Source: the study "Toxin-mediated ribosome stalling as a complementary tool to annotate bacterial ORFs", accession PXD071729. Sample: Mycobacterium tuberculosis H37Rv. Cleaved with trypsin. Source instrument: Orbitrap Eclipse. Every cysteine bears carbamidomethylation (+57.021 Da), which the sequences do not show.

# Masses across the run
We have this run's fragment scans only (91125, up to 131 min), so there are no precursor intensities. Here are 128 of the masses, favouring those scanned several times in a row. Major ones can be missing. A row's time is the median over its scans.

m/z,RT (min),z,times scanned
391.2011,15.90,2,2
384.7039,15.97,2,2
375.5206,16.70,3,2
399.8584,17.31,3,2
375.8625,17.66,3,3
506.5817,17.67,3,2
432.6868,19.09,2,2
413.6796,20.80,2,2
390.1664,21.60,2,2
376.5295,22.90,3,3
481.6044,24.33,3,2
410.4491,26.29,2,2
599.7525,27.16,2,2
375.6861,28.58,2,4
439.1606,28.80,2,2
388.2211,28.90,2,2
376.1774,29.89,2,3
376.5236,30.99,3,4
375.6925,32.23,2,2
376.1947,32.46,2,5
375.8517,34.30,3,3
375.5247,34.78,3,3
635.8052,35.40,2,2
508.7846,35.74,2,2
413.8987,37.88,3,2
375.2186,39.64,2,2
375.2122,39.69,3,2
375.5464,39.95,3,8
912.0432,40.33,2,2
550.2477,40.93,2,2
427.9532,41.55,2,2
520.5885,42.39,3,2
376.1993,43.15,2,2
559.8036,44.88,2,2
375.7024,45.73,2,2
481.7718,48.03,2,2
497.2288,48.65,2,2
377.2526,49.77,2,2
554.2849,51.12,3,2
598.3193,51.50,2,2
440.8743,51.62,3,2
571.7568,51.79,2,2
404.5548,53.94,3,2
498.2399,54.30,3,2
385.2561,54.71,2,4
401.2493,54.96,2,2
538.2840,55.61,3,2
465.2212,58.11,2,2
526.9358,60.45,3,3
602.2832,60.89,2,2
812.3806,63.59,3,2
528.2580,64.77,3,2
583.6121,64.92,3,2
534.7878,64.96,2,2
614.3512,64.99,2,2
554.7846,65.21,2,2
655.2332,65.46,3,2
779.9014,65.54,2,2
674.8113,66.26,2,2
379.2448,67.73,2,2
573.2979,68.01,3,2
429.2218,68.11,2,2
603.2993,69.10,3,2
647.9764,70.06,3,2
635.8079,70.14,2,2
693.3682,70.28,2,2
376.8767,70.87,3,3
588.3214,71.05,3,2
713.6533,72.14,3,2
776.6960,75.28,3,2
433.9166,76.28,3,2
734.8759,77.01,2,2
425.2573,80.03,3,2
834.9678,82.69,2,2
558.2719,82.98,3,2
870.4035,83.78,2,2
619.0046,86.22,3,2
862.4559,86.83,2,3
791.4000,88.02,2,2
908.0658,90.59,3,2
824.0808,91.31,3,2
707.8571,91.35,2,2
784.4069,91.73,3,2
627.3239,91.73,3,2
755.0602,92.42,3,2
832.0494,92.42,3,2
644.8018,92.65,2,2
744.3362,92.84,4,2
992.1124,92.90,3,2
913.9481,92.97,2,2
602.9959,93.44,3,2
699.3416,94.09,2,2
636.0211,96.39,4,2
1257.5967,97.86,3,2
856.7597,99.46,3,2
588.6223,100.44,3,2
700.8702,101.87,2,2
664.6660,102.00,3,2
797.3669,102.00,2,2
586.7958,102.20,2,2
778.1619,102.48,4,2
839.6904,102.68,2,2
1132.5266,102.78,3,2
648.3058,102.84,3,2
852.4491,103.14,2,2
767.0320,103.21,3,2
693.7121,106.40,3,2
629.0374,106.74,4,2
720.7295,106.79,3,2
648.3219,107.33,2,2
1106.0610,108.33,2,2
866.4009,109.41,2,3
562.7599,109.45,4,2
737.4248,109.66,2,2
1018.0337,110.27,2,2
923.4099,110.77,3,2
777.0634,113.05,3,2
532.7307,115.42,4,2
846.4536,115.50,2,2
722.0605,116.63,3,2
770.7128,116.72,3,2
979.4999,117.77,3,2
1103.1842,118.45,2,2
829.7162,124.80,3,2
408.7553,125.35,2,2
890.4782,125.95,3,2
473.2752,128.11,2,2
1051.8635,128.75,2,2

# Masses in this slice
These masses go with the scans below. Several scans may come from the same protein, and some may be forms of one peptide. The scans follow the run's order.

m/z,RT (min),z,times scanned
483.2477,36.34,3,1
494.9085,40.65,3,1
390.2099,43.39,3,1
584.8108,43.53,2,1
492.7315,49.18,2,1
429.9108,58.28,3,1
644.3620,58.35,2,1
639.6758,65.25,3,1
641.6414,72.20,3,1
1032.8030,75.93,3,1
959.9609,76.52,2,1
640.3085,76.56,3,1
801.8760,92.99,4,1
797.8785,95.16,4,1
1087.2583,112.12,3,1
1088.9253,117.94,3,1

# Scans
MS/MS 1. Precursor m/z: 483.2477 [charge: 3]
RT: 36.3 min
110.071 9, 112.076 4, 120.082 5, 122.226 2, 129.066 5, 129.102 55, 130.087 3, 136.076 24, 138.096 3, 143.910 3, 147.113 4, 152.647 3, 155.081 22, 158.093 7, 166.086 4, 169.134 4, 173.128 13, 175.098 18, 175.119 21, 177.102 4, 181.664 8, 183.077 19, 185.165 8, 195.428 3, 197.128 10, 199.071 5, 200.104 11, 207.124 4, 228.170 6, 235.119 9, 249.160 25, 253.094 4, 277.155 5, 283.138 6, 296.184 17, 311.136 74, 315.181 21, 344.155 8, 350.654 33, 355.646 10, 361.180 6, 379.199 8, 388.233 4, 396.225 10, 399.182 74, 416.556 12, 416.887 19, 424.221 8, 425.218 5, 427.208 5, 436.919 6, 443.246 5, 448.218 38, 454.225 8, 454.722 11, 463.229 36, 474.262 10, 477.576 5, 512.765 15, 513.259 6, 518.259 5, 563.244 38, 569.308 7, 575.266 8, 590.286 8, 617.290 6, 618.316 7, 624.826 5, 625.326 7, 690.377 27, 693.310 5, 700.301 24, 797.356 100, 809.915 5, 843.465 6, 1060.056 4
Matched peaks: 175.119 = y1 +R, 361.180 = y3 +GE, 448.218 = y4 +S, 563.244 = y5 +D, 700.301 = y6 +H, 350.654 = y6(2+), 797.356 = y7 +P, 399.182 = y7(2+), 463.229 = y8(2+) +K, 512.765 = y9(2+) +V, 569.308 = y10(2+) +I, 183.077 = b2 +(pyro)-QA, 311.136 = b3 +Q, 424.221 = b4 +I, 158.093 = y1-NH3, 344.155 = y3-NH3, 454.225 = y8-H2O(2+), 624.826 = y11-NH3(2+), 155.081 = a2, 283.138 = a3, 396.225 = a4, 477.576 = precursor-NH3(3+), 200.104 = internal-AQ, 207.124 = internal-PH-CO, 228.170 = internal-VK, 235.119 = internal-PH, 253.094 = internal-HD, 110.071 = immonium H, 625.326 = y11-NH3(2+) iso1
Likeliest peptide: (pyro)-QAQIVKPHDSGER (prob. 0.99)

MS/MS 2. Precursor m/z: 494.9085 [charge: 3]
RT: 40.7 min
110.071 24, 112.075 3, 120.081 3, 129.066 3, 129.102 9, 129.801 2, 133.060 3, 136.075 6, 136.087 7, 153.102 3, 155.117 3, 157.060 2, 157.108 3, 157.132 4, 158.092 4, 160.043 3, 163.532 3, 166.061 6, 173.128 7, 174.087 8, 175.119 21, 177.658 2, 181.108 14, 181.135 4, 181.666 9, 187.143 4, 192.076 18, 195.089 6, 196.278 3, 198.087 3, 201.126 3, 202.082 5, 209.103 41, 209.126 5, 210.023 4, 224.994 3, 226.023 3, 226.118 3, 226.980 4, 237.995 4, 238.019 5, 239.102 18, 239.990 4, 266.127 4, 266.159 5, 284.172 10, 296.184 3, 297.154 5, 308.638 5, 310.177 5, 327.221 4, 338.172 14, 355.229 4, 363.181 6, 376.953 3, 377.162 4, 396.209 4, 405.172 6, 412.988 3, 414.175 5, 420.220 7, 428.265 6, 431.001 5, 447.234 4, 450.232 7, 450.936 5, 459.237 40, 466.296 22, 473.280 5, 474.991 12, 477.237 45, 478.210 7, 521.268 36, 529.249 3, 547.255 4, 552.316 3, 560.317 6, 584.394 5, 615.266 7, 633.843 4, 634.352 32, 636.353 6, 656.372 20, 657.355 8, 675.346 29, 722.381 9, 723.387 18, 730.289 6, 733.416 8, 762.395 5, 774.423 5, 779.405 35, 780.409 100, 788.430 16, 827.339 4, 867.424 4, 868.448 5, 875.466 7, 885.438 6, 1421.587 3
Matched peaks: 175.119 = y1 +R, 363.181 = y3 +GM, 478.210 = y4 +D, 615.266 = y5 +H, 730.289 = y6 +D, 827.339 = y7 +P, 414.175 = y7(2+), 428.265 = b4, 656.372 = b6 +LD, 868.448 = b8 +PD, 157.108 = y1-H2O, 158.092 = y1-NH3, 405.172 = y7-H2O(2+), 110.071 = immonium H
Likeliest peptide: RTAVLDPDHDGMR (prob. 0.90)
Likely co-fragmented peptide: NSIDLYHK [z=2] - 202.082 = b2, 284.172 = y2, 447.234 = y3, 560.317 = y4, 675.346 = y5, 788.430 = y6, 875.466 = y7

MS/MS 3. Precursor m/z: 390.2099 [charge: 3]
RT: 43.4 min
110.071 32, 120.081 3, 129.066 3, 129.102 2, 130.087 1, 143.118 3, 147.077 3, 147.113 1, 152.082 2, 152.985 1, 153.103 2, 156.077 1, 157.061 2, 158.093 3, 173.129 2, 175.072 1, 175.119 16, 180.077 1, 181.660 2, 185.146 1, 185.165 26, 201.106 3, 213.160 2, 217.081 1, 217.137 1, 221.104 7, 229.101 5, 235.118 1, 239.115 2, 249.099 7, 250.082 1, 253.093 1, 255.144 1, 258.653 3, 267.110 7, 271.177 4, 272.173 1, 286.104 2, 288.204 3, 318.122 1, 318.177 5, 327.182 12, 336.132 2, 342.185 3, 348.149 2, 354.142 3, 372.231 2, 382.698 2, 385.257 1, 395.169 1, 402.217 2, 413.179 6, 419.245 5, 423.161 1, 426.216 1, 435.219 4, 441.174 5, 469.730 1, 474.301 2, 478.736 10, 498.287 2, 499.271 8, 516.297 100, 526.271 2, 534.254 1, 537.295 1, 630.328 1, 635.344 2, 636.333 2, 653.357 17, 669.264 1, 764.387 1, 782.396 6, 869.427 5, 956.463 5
Matched peaks: 175.119 = y1 +R, 288.204 = y2 +L, 419.245 = y3 +M, 516.297 = y4 +P, 258.653 = y4(2+), 653.357 = y5 +H, 327.182 = y5(2+), 782.396 = y6 +E, 869.427 = y7 +S, 435.219 = y7(2+), 956.463 = y8 +S, 478.736 = y8(2+), 213.160 = b2 +VI, 158.093 = y1-NH3, 271.177 = y2-NH3, 402.217 = y3-NH3, 498.287 = y4-H2O, 499.271 = y4-NH3, 636.333 = y5-NH3, 764.387 = y6-H2O, 382.698 = y6-H2O(2+), 426.216 = y7-H2O(2+), 469.730 = y8-H2O(2+), 526.271 = y9-H2O(2+), 185.165 = a2, 147.077 = internal-SS-CO, 157.061 = internal-SS-H2O, 175.072 = internal-SS, 201.106 = internal-PM-CO, 217.081 = internal-SE, 229.101 = internal-PM, 235.118 = internal-HP, 239.115 = internal-EH-CO, 249.099 = internal-EH-H2O, 267.110 = internal-EH, 336.132 = internal-SEH-H2O, 342.185 = internal-PML, 354.142 = internal-SEH, 441.174 = internal-SSEH, 110.071 = immonium H
Likeliest peptide: VISSEHPMLR (prob. 0.99)

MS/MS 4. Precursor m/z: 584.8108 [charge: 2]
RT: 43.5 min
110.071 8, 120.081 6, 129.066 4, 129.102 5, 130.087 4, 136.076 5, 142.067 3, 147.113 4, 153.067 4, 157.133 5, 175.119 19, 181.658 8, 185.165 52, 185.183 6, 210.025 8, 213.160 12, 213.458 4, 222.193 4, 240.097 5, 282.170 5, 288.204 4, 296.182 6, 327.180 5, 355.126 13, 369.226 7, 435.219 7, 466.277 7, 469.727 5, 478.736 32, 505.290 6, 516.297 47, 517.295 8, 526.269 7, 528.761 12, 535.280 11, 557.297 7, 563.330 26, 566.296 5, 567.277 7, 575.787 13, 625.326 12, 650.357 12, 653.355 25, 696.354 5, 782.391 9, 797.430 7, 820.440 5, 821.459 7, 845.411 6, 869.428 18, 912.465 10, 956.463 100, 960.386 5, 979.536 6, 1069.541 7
Same neutral mass as scan 3, at another charge and at about the same time. Shared peaks include scan 3's y4, y5, y5(2+), y6, y7, y7(2+), y8 and y8(2+).
Matched peaks: 175.119 = y1 +R, 288.204 = y2 +L, 516.297 = y4 +PM, 653.355 = y5 +H, 327.180 = y5(2+), 782.391 = y6 +E, 869.428 = y7 +S, 435.219 = y7(2+), 956.463 = y8 +S, 478.736 = y8(2+), 1069.541 = y9 +I, 535.280 = y9(2+), 213.160 = b2 +VI, 469.727 = y8-H2O(2+), 526.269 = y9-H2O(2+), 185.165 = a2, 110.071 = immonium H
Likeliest peptide: VISSEHPMLR (prob. 0.99)

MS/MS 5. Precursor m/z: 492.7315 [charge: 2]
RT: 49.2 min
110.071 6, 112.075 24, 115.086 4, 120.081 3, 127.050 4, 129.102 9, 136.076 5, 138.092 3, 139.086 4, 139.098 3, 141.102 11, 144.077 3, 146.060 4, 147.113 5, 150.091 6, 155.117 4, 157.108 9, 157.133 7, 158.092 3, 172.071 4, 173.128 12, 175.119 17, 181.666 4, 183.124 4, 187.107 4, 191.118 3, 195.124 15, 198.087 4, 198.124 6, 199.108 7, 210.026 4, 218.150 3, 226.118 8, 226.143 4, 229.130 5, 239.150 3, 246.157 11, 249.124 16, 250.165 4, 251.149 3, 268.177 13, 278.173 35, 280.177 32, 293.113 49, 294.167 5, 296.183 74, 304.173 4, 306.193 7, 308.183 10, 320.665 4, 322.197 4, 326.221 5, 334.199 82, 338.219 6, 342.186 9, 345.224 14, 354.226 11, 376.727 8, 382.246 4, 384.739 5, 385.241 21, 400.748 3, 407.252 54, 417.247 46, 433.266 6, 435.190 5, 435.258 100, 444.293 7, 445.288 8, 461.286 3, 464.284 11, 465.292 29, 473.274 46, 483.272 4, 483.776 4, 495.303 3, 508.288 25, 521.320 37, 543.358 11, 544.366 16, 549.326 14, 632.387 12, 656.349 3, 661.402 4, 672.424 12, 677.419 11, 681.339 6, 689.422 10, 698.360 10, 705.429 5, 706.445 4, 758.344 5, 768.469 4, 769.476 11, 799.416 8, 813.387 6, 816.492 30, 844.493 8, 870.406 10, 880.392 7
Matched peaks: 175.119 = y1 +R, 246.157 = y2 +A, 345.224 = y3 +V, 508.288 = y4 +Y, 698.360 = y5 +W(kyn), 813.387 = y6 +D, 870.406 = y7 +G, 172.071 = b2 +NG, 157.108 = y1-H2O, 158.092 = y1-NH3, 229.130 = y2-NH3, 681.339 = y5-NH3, 144.077 = a2, 136.076 = immonium Y
Likeliest peptide: NGDW(kyn)YVAR (prob. 0.40)

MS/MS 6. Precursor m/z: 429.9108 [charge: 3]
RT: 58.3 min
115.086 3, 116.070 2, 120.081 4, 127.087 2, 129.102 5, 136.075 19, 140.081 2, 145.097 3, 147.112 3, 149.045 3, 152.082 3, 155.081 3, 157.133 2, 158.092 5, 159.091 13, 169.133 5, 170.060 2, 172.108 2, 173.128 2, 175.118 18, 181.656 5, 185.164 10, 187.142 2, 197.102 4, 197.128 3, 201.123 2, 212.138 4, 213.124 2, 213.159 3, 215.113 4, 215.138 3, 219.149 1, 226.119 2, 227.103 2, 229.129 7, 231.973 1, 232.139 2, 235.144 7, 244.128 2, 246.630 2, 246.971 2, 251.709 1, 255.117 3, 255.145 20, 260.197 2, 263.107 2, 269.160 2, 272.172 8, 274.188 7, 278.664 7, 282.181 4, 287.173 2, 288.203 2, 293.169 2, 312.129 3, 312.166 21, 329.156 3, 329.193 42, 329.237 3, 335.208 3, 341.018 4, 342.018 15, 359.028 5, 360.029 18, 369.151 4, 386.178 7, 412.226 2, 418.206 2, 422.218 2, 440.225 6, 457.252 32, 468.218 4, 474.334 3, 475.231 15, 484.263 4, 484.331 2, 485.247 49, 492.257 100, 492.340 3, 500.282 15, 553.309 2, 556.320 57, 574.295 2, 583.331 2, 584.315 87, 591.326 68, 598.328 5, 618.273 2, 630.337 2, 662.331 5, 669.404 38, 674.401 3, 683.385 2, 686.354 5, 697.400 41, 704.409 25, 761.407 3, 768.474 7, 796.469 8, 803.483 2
Matched peaks: 175.118 = y1 +R, 272.172 = y2 +P, 329.193 = y3 +G, 492.257 = y4 +Y, 246.630 = y4(2+), 591.326 = y5 +V, 704.409 = y6 +I, 803.483 = y7 +V, 329.156 = b3 +GRD, 386.178 = b4 +G, 485.247 = b5 +V, 584.315 = b6 +V, 697.400 = b7 +I, 796.469 = b8 +V, 158.092 = y1-NH3, 255.145 = y2-NH3, 312.166 = y3-NH3, 475.231 = y4-NH3, 574.295 = y5-NH3, 197.102 = b2-NH3, 312.129 = b3-NH3, 369.151 = b4-NH3, 468.218 = b5-NH3, 457.252 = a5, 556.320 = a6, 669.404 = a7, 768.474 = a8, 127.087 = internal-GP-CO, 155.081 = internal-GP, 185.164 = internal-VI-CO, 213.159 = internal-VI, 136.075 = immonium Y
Likeliest peptide: GRDGVVIVYGPR (prob. 0.99)

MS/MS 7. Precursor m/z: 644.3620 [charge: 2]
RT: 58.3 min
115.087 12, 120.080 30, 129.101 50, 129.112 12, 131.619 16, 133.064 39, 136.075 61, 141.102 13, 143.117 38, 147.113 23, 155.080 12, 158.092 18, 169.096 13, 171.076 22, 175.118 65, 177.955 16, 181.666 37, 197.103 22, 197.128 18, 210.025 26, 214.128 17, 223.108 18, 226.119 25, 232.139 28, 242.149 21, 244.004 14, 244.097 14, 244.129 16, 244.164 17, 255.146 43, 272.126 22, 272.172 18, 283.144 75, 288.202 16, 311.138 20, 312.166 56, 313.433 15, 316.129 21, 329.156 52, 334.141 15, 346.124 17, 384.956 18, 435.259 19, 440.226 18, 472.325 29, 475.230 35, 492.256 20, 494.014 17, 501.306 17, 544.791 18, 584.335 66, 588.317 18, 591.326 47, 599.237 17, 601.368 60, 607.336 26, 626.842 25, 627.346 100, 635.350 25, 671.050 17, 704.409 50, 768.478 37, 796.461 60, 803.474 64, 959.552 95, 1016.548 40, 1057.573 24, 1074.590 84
The same neutral mass as scan 6, in a different charge state and at about the same time. The peaks in common include that scan's b3, b8, y1, y2, y4, y5, y6 and y7.
Matched peaks: 175.118 = y1 +R, 272.172 = y2 +P, 492.256 = y4 +YG, 591.326 = y5 +V, 704.409 = y6 +I, 803.474 = y7 +V, 959.552 = y9 +GV, 1074.590 = y10 +D, 214.128 = b2 +GR, 329.156 = b3 +D, 796.461 = b8, 1016.548 = b10 +YG, 158.092 = y1-NH3, 255.146 = y2-NH3, 312.166 = y3-NH3, 475.230 = y4-NH3, 1057.573 = y10-NH3, 607.336 = y11-NH3(2+), 197.103 = b2-NH3, 635.350 = precursor-H2O(2+), 155.080 = internal-GP, 129.112 = immonium R, 136.075 = immonium Y
Likeliest peptide: GRDGVVIVYGPR (prob. 0.99)

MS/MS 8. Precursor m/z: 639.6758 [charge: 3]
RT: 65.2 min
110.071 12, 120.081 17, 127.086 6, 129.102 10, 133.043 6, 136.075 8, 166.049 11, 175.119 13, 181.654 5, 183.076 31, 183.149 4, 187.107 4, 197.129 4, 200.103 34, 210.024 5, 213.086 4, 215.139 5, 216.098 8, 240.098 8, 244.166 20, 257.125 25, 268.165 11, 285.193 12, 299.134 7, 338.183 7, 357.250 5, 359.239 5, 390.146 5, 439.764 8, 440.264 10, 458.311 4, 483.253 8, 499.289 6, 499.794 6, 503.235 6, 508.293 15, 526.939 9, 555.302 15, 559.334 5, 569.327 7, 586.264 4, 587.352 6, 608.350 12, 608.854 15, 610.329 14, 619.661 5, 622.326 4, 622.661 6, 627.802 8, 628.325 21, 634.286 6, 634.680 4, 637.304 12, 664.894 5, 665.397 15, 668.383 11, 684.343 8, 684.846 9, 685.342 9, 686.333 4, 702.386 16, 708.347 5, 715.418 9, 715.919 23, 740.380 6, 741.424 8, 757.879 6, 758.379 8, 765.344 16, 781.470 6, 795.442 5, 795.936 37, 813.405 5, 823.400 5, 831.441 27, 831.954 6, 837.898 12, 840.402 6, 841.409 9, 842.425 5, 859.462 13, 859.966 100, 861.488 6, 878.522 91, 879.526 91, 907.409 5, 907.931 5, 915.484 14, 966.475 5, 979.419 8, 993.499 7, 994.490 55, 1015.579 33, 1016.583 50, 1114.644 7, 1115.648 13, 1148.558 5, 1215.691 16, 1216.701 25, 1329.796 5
Matched peaks: 175.119 = y1 +R, 555.302 = y5, 668.383 = y6 +L, 781.470 = y7 +L, 878.522 = y8 +P, 439.764 = y8(2+), 1015.579 = y9 +H, 508.293 = y9(2+), 1114.644 = y10 +V, 1215.691 = y11 +T, 608.350 = y11(2+), 664.894 = y12(2+) +I, 715.418 = y13(2+) +T, 795.442 = y14(2+) +C, 859.462 = y16(2+) +GA, 200.103 = b2 +AQ, 257.125 = b3 +G, 861.488 = y8-NH3, 499.289 = y9-H2O(2+), 183.076 = b2-NH3, 240.098 = b3-NH3, 813.405 = b16-H2O(2+), 338.183 = internal-TVH, 390.146 = internal-GACT, 110.071 = immonium H, 133.043 = immonium C(cam), 499.794 = y9-H2O(2+) iso1, 608.854 = y11(2+) iso1, 879.526 = y8 iso1
Likeliest peptide: AQGACTITVHPLLGSHVR (prob. 0.99)

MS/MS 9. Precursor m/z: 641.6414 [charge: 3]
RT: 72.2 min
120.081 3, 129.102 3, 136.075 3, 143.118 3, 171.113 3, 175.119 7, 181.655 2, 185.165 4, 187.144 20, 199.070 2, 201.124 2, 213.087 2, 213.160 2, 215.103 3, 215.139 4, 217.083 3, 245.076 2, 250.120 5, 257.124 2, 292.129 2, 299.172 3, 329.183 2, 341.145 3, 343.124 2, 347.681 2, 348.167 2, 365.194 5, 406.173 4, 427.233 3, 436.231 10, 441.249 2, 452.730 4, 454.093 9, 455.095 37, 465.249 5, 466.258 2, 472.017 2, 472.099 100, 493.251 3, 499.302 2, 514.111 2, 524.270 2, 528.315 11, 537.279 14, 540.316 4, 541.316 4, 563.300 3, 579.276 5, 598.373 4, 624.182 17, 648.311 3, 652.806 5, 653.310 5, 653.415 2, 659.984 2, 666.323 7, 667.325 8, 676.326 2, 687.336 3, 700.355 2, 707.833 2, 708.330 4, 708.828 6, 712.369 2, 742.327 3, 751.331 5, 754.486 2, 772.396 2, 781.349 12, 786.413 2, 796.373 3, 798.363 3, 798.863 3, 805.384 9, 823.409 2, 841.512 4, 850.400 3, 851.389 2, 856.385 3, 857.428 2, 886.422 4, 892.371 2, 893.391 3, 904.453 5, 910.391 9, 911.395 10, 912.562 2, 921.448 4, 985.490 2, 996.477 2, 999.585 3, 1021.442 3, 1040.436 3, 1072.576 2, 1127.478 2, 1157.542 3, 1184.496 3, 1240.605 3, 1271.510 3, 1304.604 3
Matched peaks: 175.119 = y1 +R, 365.194 = y2 +W(kyn), 436.231 = y3 +A, 537.279 = y4 +T, 666.323 = y5 +E, 781.349 = y6 +D, 910.391 = y7 +E, 171.113 = b2 +VA, 299.172 = b3 +Q, 427.233 = b4 +Q, 540.316 = b5 +L, 348.167 = y2-NH3, 648.311 = y5-H2O, 143.118 = a2, 911.395 = y7 iso1
Likeliest peptide: VAQQLLSGSEEDETAW(kyn)R (prob. 0.90)

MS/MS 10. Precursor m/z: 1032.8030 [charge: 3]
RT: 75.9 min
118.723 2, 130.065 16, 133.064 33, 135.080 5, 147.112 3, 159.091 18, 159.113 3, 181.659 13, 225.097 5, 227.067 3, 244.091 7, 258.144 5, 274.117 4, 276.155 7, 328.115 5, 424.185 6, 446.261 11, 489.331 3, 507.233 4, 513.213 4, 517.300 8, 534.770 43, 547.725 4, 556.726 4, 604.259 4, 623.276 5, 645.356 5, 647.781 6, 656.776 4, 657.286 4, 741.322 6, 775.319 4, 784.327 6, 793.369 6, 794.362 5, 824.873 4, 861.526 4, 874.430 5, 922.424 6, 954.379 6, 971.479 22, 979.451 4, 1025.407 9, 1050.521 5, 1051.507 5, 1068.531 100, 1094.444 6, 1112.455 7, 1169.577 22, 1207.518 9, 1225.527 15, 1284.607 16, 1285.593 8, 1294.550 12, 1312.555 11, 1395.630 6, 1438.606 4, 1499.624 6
Matched peaks: 147.112 = y1 +K, 276.155 = y2 +E, 446.261 = y4 +GL, 517.300 = y5 +A, 645.356 = y6 +Q, 874.430 = y8 +ND, 971.479 = y9 +P, 1068.531 = y10 +P, 534.770 = y10(2+), 1169.577 = y11 +T, 1284.607 = y12 +D, 225.097 = b2 +SH, 507.233 = b5 +GPQ, 954.379 = b9, 1025.407 = b10 +A, 513.213 = b10(2+), 1112.455 = b11 +S, 556.726 = b11(2+), 1225.527 = b12 +L, 1312.555 = b13 +S, 656.776 = b13(2+), 258.144 = y2-H2O, 1050.521 = y10-H2O, 1051.507 = y10-NH3, 1395.630 = y13-NH3, 274.117 = b6-NH3(2+), 1094.444 = b11-H2O, 547.725 = b11-H2O(2+), 1207.518 = b12-H2O, 604.259 = b12-H2O(2+), 1294.550 = b13-H2O, 647.781 = b13-H2O(2+), 741.322 = b14-NH3(2+), 784.327 = b15-H2O(2+), 244.091 = internal-QD, 424.185 = internal-PPND, 623.276 = internal-PPNDQA, 159.091 = immonium W
Likeliest peptide: SHGPQGTECASLSWSVQDTPPNDQAGLEK (prob. 0.99)

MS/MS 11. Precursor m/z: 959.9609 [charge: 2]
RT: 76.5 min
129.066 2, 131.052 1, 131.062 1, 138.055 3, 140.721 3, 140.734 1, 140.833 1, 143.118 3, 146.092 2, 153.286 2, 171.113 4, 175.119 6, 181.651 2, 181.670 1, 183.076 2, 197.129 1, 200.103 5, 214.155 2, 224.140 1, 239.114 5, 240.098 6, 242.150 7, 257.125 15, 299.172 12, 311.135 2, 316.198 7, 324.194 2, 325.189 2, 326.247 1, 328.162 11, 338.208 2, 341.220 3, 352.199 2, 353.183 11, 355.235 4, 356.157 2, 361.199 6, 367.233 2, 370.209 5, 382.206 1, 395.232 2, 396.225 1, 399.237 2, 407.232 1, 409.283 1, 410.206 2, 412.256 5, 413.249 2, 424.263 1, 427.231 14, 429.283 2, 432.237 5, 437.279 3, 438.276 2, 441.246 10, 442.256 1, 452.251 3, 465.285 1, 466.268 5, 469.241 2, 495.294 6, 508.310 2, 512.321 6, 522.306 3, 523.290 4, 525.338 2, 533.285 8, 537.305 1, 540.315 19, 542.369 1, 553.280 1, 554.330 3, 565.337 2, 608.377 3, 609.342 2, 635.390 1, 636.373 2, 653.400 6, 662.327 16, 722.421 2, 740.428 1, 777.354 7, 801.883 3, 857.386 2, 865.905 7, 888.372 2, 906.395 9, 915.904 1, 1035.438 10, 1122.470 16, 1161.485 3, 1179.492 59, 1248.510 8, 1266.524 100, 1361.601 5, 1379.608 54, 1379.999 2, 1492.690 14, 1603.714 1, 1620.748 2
Compared with scan 9, this peptide measures about 4.00 Da lighter. The peaks in common include that scan's b2, b3, b4, b5 and y1. Moved by the same mass: scan 9's y2 to 361.199, y3 to 432.237, y4 to 533.285, y5 to 662.327, y6 to 777.354.
Matched peaks: 175.119 = y1 +R, 361.199 = y2 +W, 432.237 = y3 +A, 533.285 = y4 +T, 662.327 = y5 +E, 777.354 = y6 +D, 906.395 = y7 +E, 1035.438 = y8 +E, 1122.470 = y9 +S, 1179.492 = y10 +G, 1266.524 = y11 +S, 1379.608 = y12 +L, 1492.690 = y13 +L, 1620.748 = y14 +Q, 171.113 = b2 +VA, 299.172 = b3 +Q, 427.231 = b4 +Q, 540.315 = b5 +L, 653.400 = b6 +L, 740.428 = b7 +S, 1161.485 = y10-H2O, 1248.510 = y11-H2O, 1361.601 = y12-H2O, 1603.714 = y14-NH3, 801.883 = y14-H2O(2+), 865.905 = y15-H2O(2+), 410.206 = b4-NH3, 522.306 = b5-H2O, 523.290 = b5-NH3, 635.390 = b6-H2O, 636.373 = b6-NH3, 722.421 = b7-H2O, 143.118 = a2, 399.237 = a4, 512.321 = a5, 200.103 = internal-AQ, 214.155 = internal-QL-CO, 242.150 = internal-QL, 257.125 = internal-QQ, 328.162 = internal-AQQ, 355.235 = internal-QLL, 370.209 = internal-QQL, 441.246 = internal-AQQL
Likeliest peptide: VAQQLLSGSEEDETAWR (prob. 0.99)

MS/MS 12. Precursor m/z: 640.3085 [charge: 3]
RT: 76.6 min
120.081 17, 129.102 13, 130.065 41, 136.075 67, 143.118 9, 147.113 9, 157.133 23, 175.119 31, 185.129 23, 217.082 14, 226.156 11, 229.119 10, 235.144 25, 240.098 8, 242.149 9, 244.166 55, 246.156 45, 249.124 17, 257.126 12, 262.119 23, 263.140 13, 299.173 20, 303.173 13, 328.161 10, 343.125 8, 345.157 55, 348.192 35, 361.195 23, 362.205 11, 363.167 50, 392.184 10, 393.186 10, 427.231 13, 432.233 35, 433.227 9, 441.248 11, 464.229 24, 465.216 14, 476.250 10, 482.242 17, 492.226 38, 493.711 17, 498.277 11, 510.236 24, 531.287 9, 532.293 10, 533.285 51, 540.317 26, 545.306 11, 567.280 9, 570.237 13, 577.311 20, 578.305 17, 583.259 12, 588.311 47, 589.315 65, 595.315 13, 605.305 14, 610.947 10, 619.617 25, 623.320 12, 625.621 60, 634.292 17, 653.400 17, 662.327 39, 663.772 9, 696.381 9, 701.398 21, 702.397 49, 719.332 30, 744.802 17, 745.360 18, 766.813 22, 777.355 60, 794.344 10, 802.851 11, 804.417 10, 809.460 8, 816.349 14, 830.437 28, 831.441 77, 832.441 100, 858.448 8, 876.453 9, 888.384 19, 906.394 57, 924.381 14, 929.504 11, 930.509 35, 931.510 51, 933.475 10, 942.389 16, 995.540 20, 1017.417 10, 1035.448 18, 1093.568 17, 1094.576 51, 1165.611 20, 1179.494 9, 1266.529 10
The same neutral mass as scan 11, at another charge and at about the same time. The peaks in common include that scan's y3, y4, y5, y6, y7, y8, y10 and y11.
Matched peaks: 175.119 = y1 +R, 361.195 = y2 +W, 432.233 = y3 +A, 533.285 = y4 +T, 662.327 = y5 +E, 777.355 = y6 +D, 906.394 = y7 +E, 1035.448 = y8 +E, 1179.494 = y10 +GS, 1266.529 = y11 +S, 299.173 = b3 +VAQ, 427.231 = b4 +Q, 540.317 = b5 +L, 653.400 = b6 +L, 888.384 = y7-H2O, 143.118 = a2
Likeliest peptide: VAQQLLSGSEEDETAWR (prob. 0.99)
Likely co-fragmented peptide: IAYVEIGVADAR [z=2] - 185.129 = b2, 246.156 = y2, 348.192 = b3, 531.287 = y5, 588.311 = y6, 701.398 = y7, 830.437 = y8, 929.504 = y9

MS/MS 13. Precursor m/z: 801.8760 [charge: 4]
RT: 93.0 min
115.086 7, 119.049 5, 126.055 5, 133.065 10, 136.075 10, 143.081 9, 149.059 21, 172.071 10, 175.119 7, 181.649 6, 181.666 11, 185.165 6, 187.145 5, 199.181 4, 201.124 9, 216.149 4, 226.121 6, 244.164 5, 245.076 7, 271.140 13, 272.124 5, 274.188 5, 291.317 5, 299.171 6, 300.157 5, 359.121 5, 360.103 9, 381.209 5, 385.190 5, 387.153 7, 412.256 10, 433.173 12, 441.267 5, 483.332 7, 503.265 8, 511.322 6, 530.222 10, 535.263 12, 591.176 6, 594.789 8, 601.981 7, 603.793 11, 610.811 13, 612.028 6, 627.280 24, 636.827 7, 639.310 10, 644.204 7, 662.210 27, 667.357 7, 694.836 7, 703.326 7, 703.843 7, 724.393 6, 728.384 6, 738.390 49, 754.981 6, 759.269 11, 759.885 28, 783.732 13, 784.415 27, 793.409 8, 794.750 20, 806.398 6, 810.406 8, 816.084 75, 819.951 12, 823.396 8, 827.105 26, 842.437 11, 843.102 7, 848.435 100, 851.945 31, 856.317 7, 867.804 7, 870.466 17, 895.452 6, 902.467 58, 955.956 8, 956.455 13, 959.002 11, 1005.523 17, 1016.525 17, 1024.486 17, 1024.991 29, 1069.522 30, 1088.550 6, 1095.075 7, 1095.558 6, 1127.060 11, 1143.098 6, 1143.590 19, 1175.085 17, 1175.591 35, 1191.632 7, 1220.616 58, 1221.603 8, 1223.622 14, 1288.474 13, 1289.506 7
Matched peaks: 175.119 = y1 +R, 1069.522 = y10, 535.263 = y10(2+), 603.793 = y11(2+) +H, 639.310 = y12(2+) +A, 759.885 = y14(2+) +LQ, 851.945 = y16(2+) +AL, 902.467 = y17(2+) +T, 601.981 = y17(3+), 959.002 = y18(2+) +I, 1016.525 = y19(2+) +D, 1175.085 = y22(2+) +PGY, 783.732 = y22(3+), 1223.622 = y23(2+) +P, 816.084 = y23(3+), 848.435 = y24(3+) +P, 143.081 = b2 +AA, 272.124 = b3 +E, 387.153 = b4 +D, 662.210 = b6 +DC, 759.269 = b7 +P, 856.317 = b8 +P, 1288.474 = b12, 1005.523 = y10-CH4SO, 503.265 = y10-CH4SO(2+), 594.789 = y11-H2O(2+), 694.836 = y13-NH3(2+), 819.951 = y16-CH4SO(2+), 870.466 = y17-CH4SO(2+), 1143.098 = y22-CH4SO(2+), 644.204 = b6-H2O, 115.086 = a2, 172.071 = internal-NG, 245.076 = internal-ED, 271.140 = internal-VNG, 360.103 = internal-EDD, 433.173 = internal-PGYD, 530.222 = internal-PPGYD, 627.280 = internal-PPPGYD, 136.075 = immonium Y, 1175.591 = y22(2+) iso1
Likeliest peptide: AAEDDCPPPGYDITALLQAHPHAVNGTAM(ox)R (prob. 0.99)

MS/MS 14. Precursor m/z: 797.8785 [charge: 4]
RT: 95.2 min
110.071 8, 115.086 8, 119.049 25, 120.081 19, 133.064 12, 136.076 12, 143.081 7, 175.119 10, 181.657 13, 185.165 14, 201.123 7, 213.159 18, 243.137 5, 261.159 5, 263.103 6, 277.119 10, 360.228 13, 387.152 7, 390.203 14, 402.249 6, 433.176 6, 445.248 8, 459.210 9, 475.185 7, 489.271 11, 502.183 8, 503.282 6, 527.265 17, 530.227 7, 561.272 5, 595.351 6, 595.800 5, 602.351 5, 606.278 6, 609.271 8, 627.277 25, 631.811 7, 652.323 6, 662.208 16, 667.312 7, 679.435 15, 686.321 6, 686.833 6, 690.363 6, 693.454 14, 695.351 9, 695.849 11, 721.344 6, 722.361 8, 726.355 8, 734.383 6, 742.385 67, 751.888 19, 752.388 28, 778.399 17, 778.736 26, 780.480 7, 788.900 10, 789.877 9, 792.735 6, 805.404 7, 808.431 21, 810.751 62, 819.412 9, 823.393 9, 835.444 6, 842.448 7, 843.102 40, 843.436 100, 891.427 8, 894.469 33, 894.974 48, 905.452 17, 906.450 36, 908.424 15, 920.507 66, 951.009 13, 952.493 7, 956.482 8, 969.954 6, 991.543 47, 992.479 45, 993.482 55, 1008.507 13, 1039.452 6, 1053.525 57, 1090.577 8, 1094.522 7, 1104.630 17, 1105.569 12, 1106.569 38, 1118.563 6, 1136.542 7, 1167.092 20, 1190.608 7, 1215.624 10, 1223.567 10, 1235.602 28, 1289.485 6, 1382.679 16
Compared with scan 13, the neutral mass is about 15.99 Da lighter. Shared peaks include that scan's b2, b4, b6 and y1. Moved by the same mass, divided by the ion's charge: scan 13's y10 to 1053.525, y10(2+) to 527.265, y11(2+) to 595.800, y14(2+) to 751.888, y17(2+) to 894.469.
Matched peaks: 175.119 = y1 +R, 819.412 = y8, 956.482 = y9 +H, 1053.525 = y10 +P, 527.265 = y10(2+), 595.800 = y11(2+) +H, 695.351 = y13(2+) +QA, 751.888 = y14(2+) +L, 808.431 = y15(2+) +L, 894.469 = y17(2+) +TA, 951.009 = y18(2+) +I, 1118.563 = y21(2+) +GYD, 1167.092 = y22(2+) +P, 778.399 = y22(3+), 1215.624 = y23(2+) +P, 810.751 = y23(3+), 843.102 = y24(3+) +P, 143.081 = b2 +AA, 387.152 = b4 +ED, 502.183 = b5 +D, 662.208 = b6 +C, 686.833 = y13-NH3(2+), 835.444 = y16-NH3(2+), 115.086 = a2, 530.227 = internal-PPGYD, 627.277 = internal-PPPGYD, 110.071 = immonium H, 136.076 = immonium Y, 695.849 = y13(2+) iso1, 752.388 = y14(2+) iso1, 778.736 = y22(3+) iso1, 843.436 = y24(3+) iso1, 894.974 = y17(2+) iso1
Likeliest peptide: AAEDDCPPPGYDITALLQAHPHAVNGTAMR (prob. 0.99)
Likely co-fragmented peptide: VLFELSYPNEGVAR [z=2] - 213.159 = b2, 360.228 = b3, 402.249 = y4, 489.271 = b4, 602.351 = b5, 742.385 = y7, 905.452 = y8, 992.479 = y9, 1105.569 = y10

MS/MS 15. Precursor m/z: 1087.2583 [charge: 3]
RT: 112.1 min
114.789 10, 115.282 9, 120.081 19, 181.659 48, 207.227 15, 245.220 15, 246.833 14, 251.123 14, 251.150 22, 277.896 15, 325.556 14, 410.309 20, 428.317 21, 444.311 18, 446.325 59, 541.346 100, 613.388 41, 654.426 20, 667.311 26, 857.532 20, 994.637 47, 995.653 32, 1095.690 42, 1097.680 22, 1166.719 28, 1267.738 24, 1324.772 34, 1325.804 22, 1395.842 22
Matched peaks: 541.346 = y5, 654.426 = y6 +L, 994.637 = y10, 1095.690 = y11 +T, 1166.719 = y12 +A, 1324.772 = y14 +GT, 1395.842 = y15 +A, 251.150 = b2 +IH, 120.081 = immonium F
Likeliest peptide: IHPALLDACFQSVGAGVQAGTATGGLLLPLGVR (prob. 0.90)

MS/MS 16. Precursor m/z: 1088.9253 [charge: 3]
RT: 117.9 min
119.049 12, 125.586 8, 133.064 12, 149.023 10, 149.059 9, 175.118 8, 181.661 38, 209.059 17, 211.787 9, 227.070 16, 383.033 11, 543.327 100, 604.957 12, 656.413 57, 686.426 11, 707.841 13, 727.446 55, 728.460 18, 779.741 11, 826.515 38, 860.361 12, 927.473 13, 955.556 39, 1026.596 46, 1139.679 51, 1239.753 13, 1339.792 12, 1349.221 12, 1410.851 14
Matched peaks: 175.118 = y1 +R, 543.327 = y5, 656.413 = y6 +L, 727.446 = y7 +A, 826.515 = y8 +V, 955.556 = y9 +E, 1026.596 = y10 +A, 1139.679 = y11 +L, 1339.792 = y13 +TV
Likeliest peptide: GVTLGAAFGGLTTAHTAEAGAATVLAEVALPASIR (prob. 0.90)

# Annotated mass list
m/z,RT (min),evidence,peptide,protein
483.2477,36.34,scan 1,(pyro)-QAQIVKPHDSGER,mas
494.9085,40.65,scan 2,RTAVLDPDHDGMR,mas
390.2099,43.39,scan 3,VISSEHPMLR,mas
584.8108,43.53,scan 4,VISSEHPMLR,mas
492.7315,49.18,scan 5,NGDW(kyn)YVAR (only a guess),"mas, if the peptide is right"
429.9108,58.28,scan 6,GRDGVVIVYGPR,mas
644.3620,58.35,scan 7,GRDGVVIVYGPR,mas
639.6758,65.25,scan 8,AQGACTITVHPLLGSHVR,mas
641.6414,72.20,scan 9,VAQQLLSGSEEDETAW(kyn)R,mas
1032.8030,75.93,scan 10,SHGPQGTECASLSWSVQDTPPNDQAGLEK,mas
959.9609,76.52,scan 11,VAQQLLSGSEEDETAWR,mas
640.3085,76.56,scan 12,VAQQLLSGSEEDETAWR,mas
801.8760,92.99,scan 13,AAEDDCPPPGYDITALLQAHPHAVNGTAM(ox)R,mas
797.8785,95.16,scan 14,AAEDDCPPPGYDITALLQAHPHAVNGTAMR,mas
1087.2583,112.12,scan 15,IHPALLDACFQSVGAGVQAGTATGGLLLPLGVR,mas
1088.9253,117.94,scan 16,GVTLGAAFGGLTTAHTAEAGAATVLAEVALPASIR,mas

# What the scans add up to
- Scans 1, 2, 3, 4, 6, 7, 8, 9, 10, 11, 12, 13, 14, 15 and 16: 10 peptides of Probable multifunctional mycocerosic acid synthase membrane-associated Mas (mas, I6Y231). These scans cover residues 887-904, 1011-1040, 1047-1081, 1089-1121, 1236-1264, 1271-1282, 1324-1336, 1350-1359, 1374-1390 and 1410-1422 of its 2111 residues. Scan 5 may belong here too.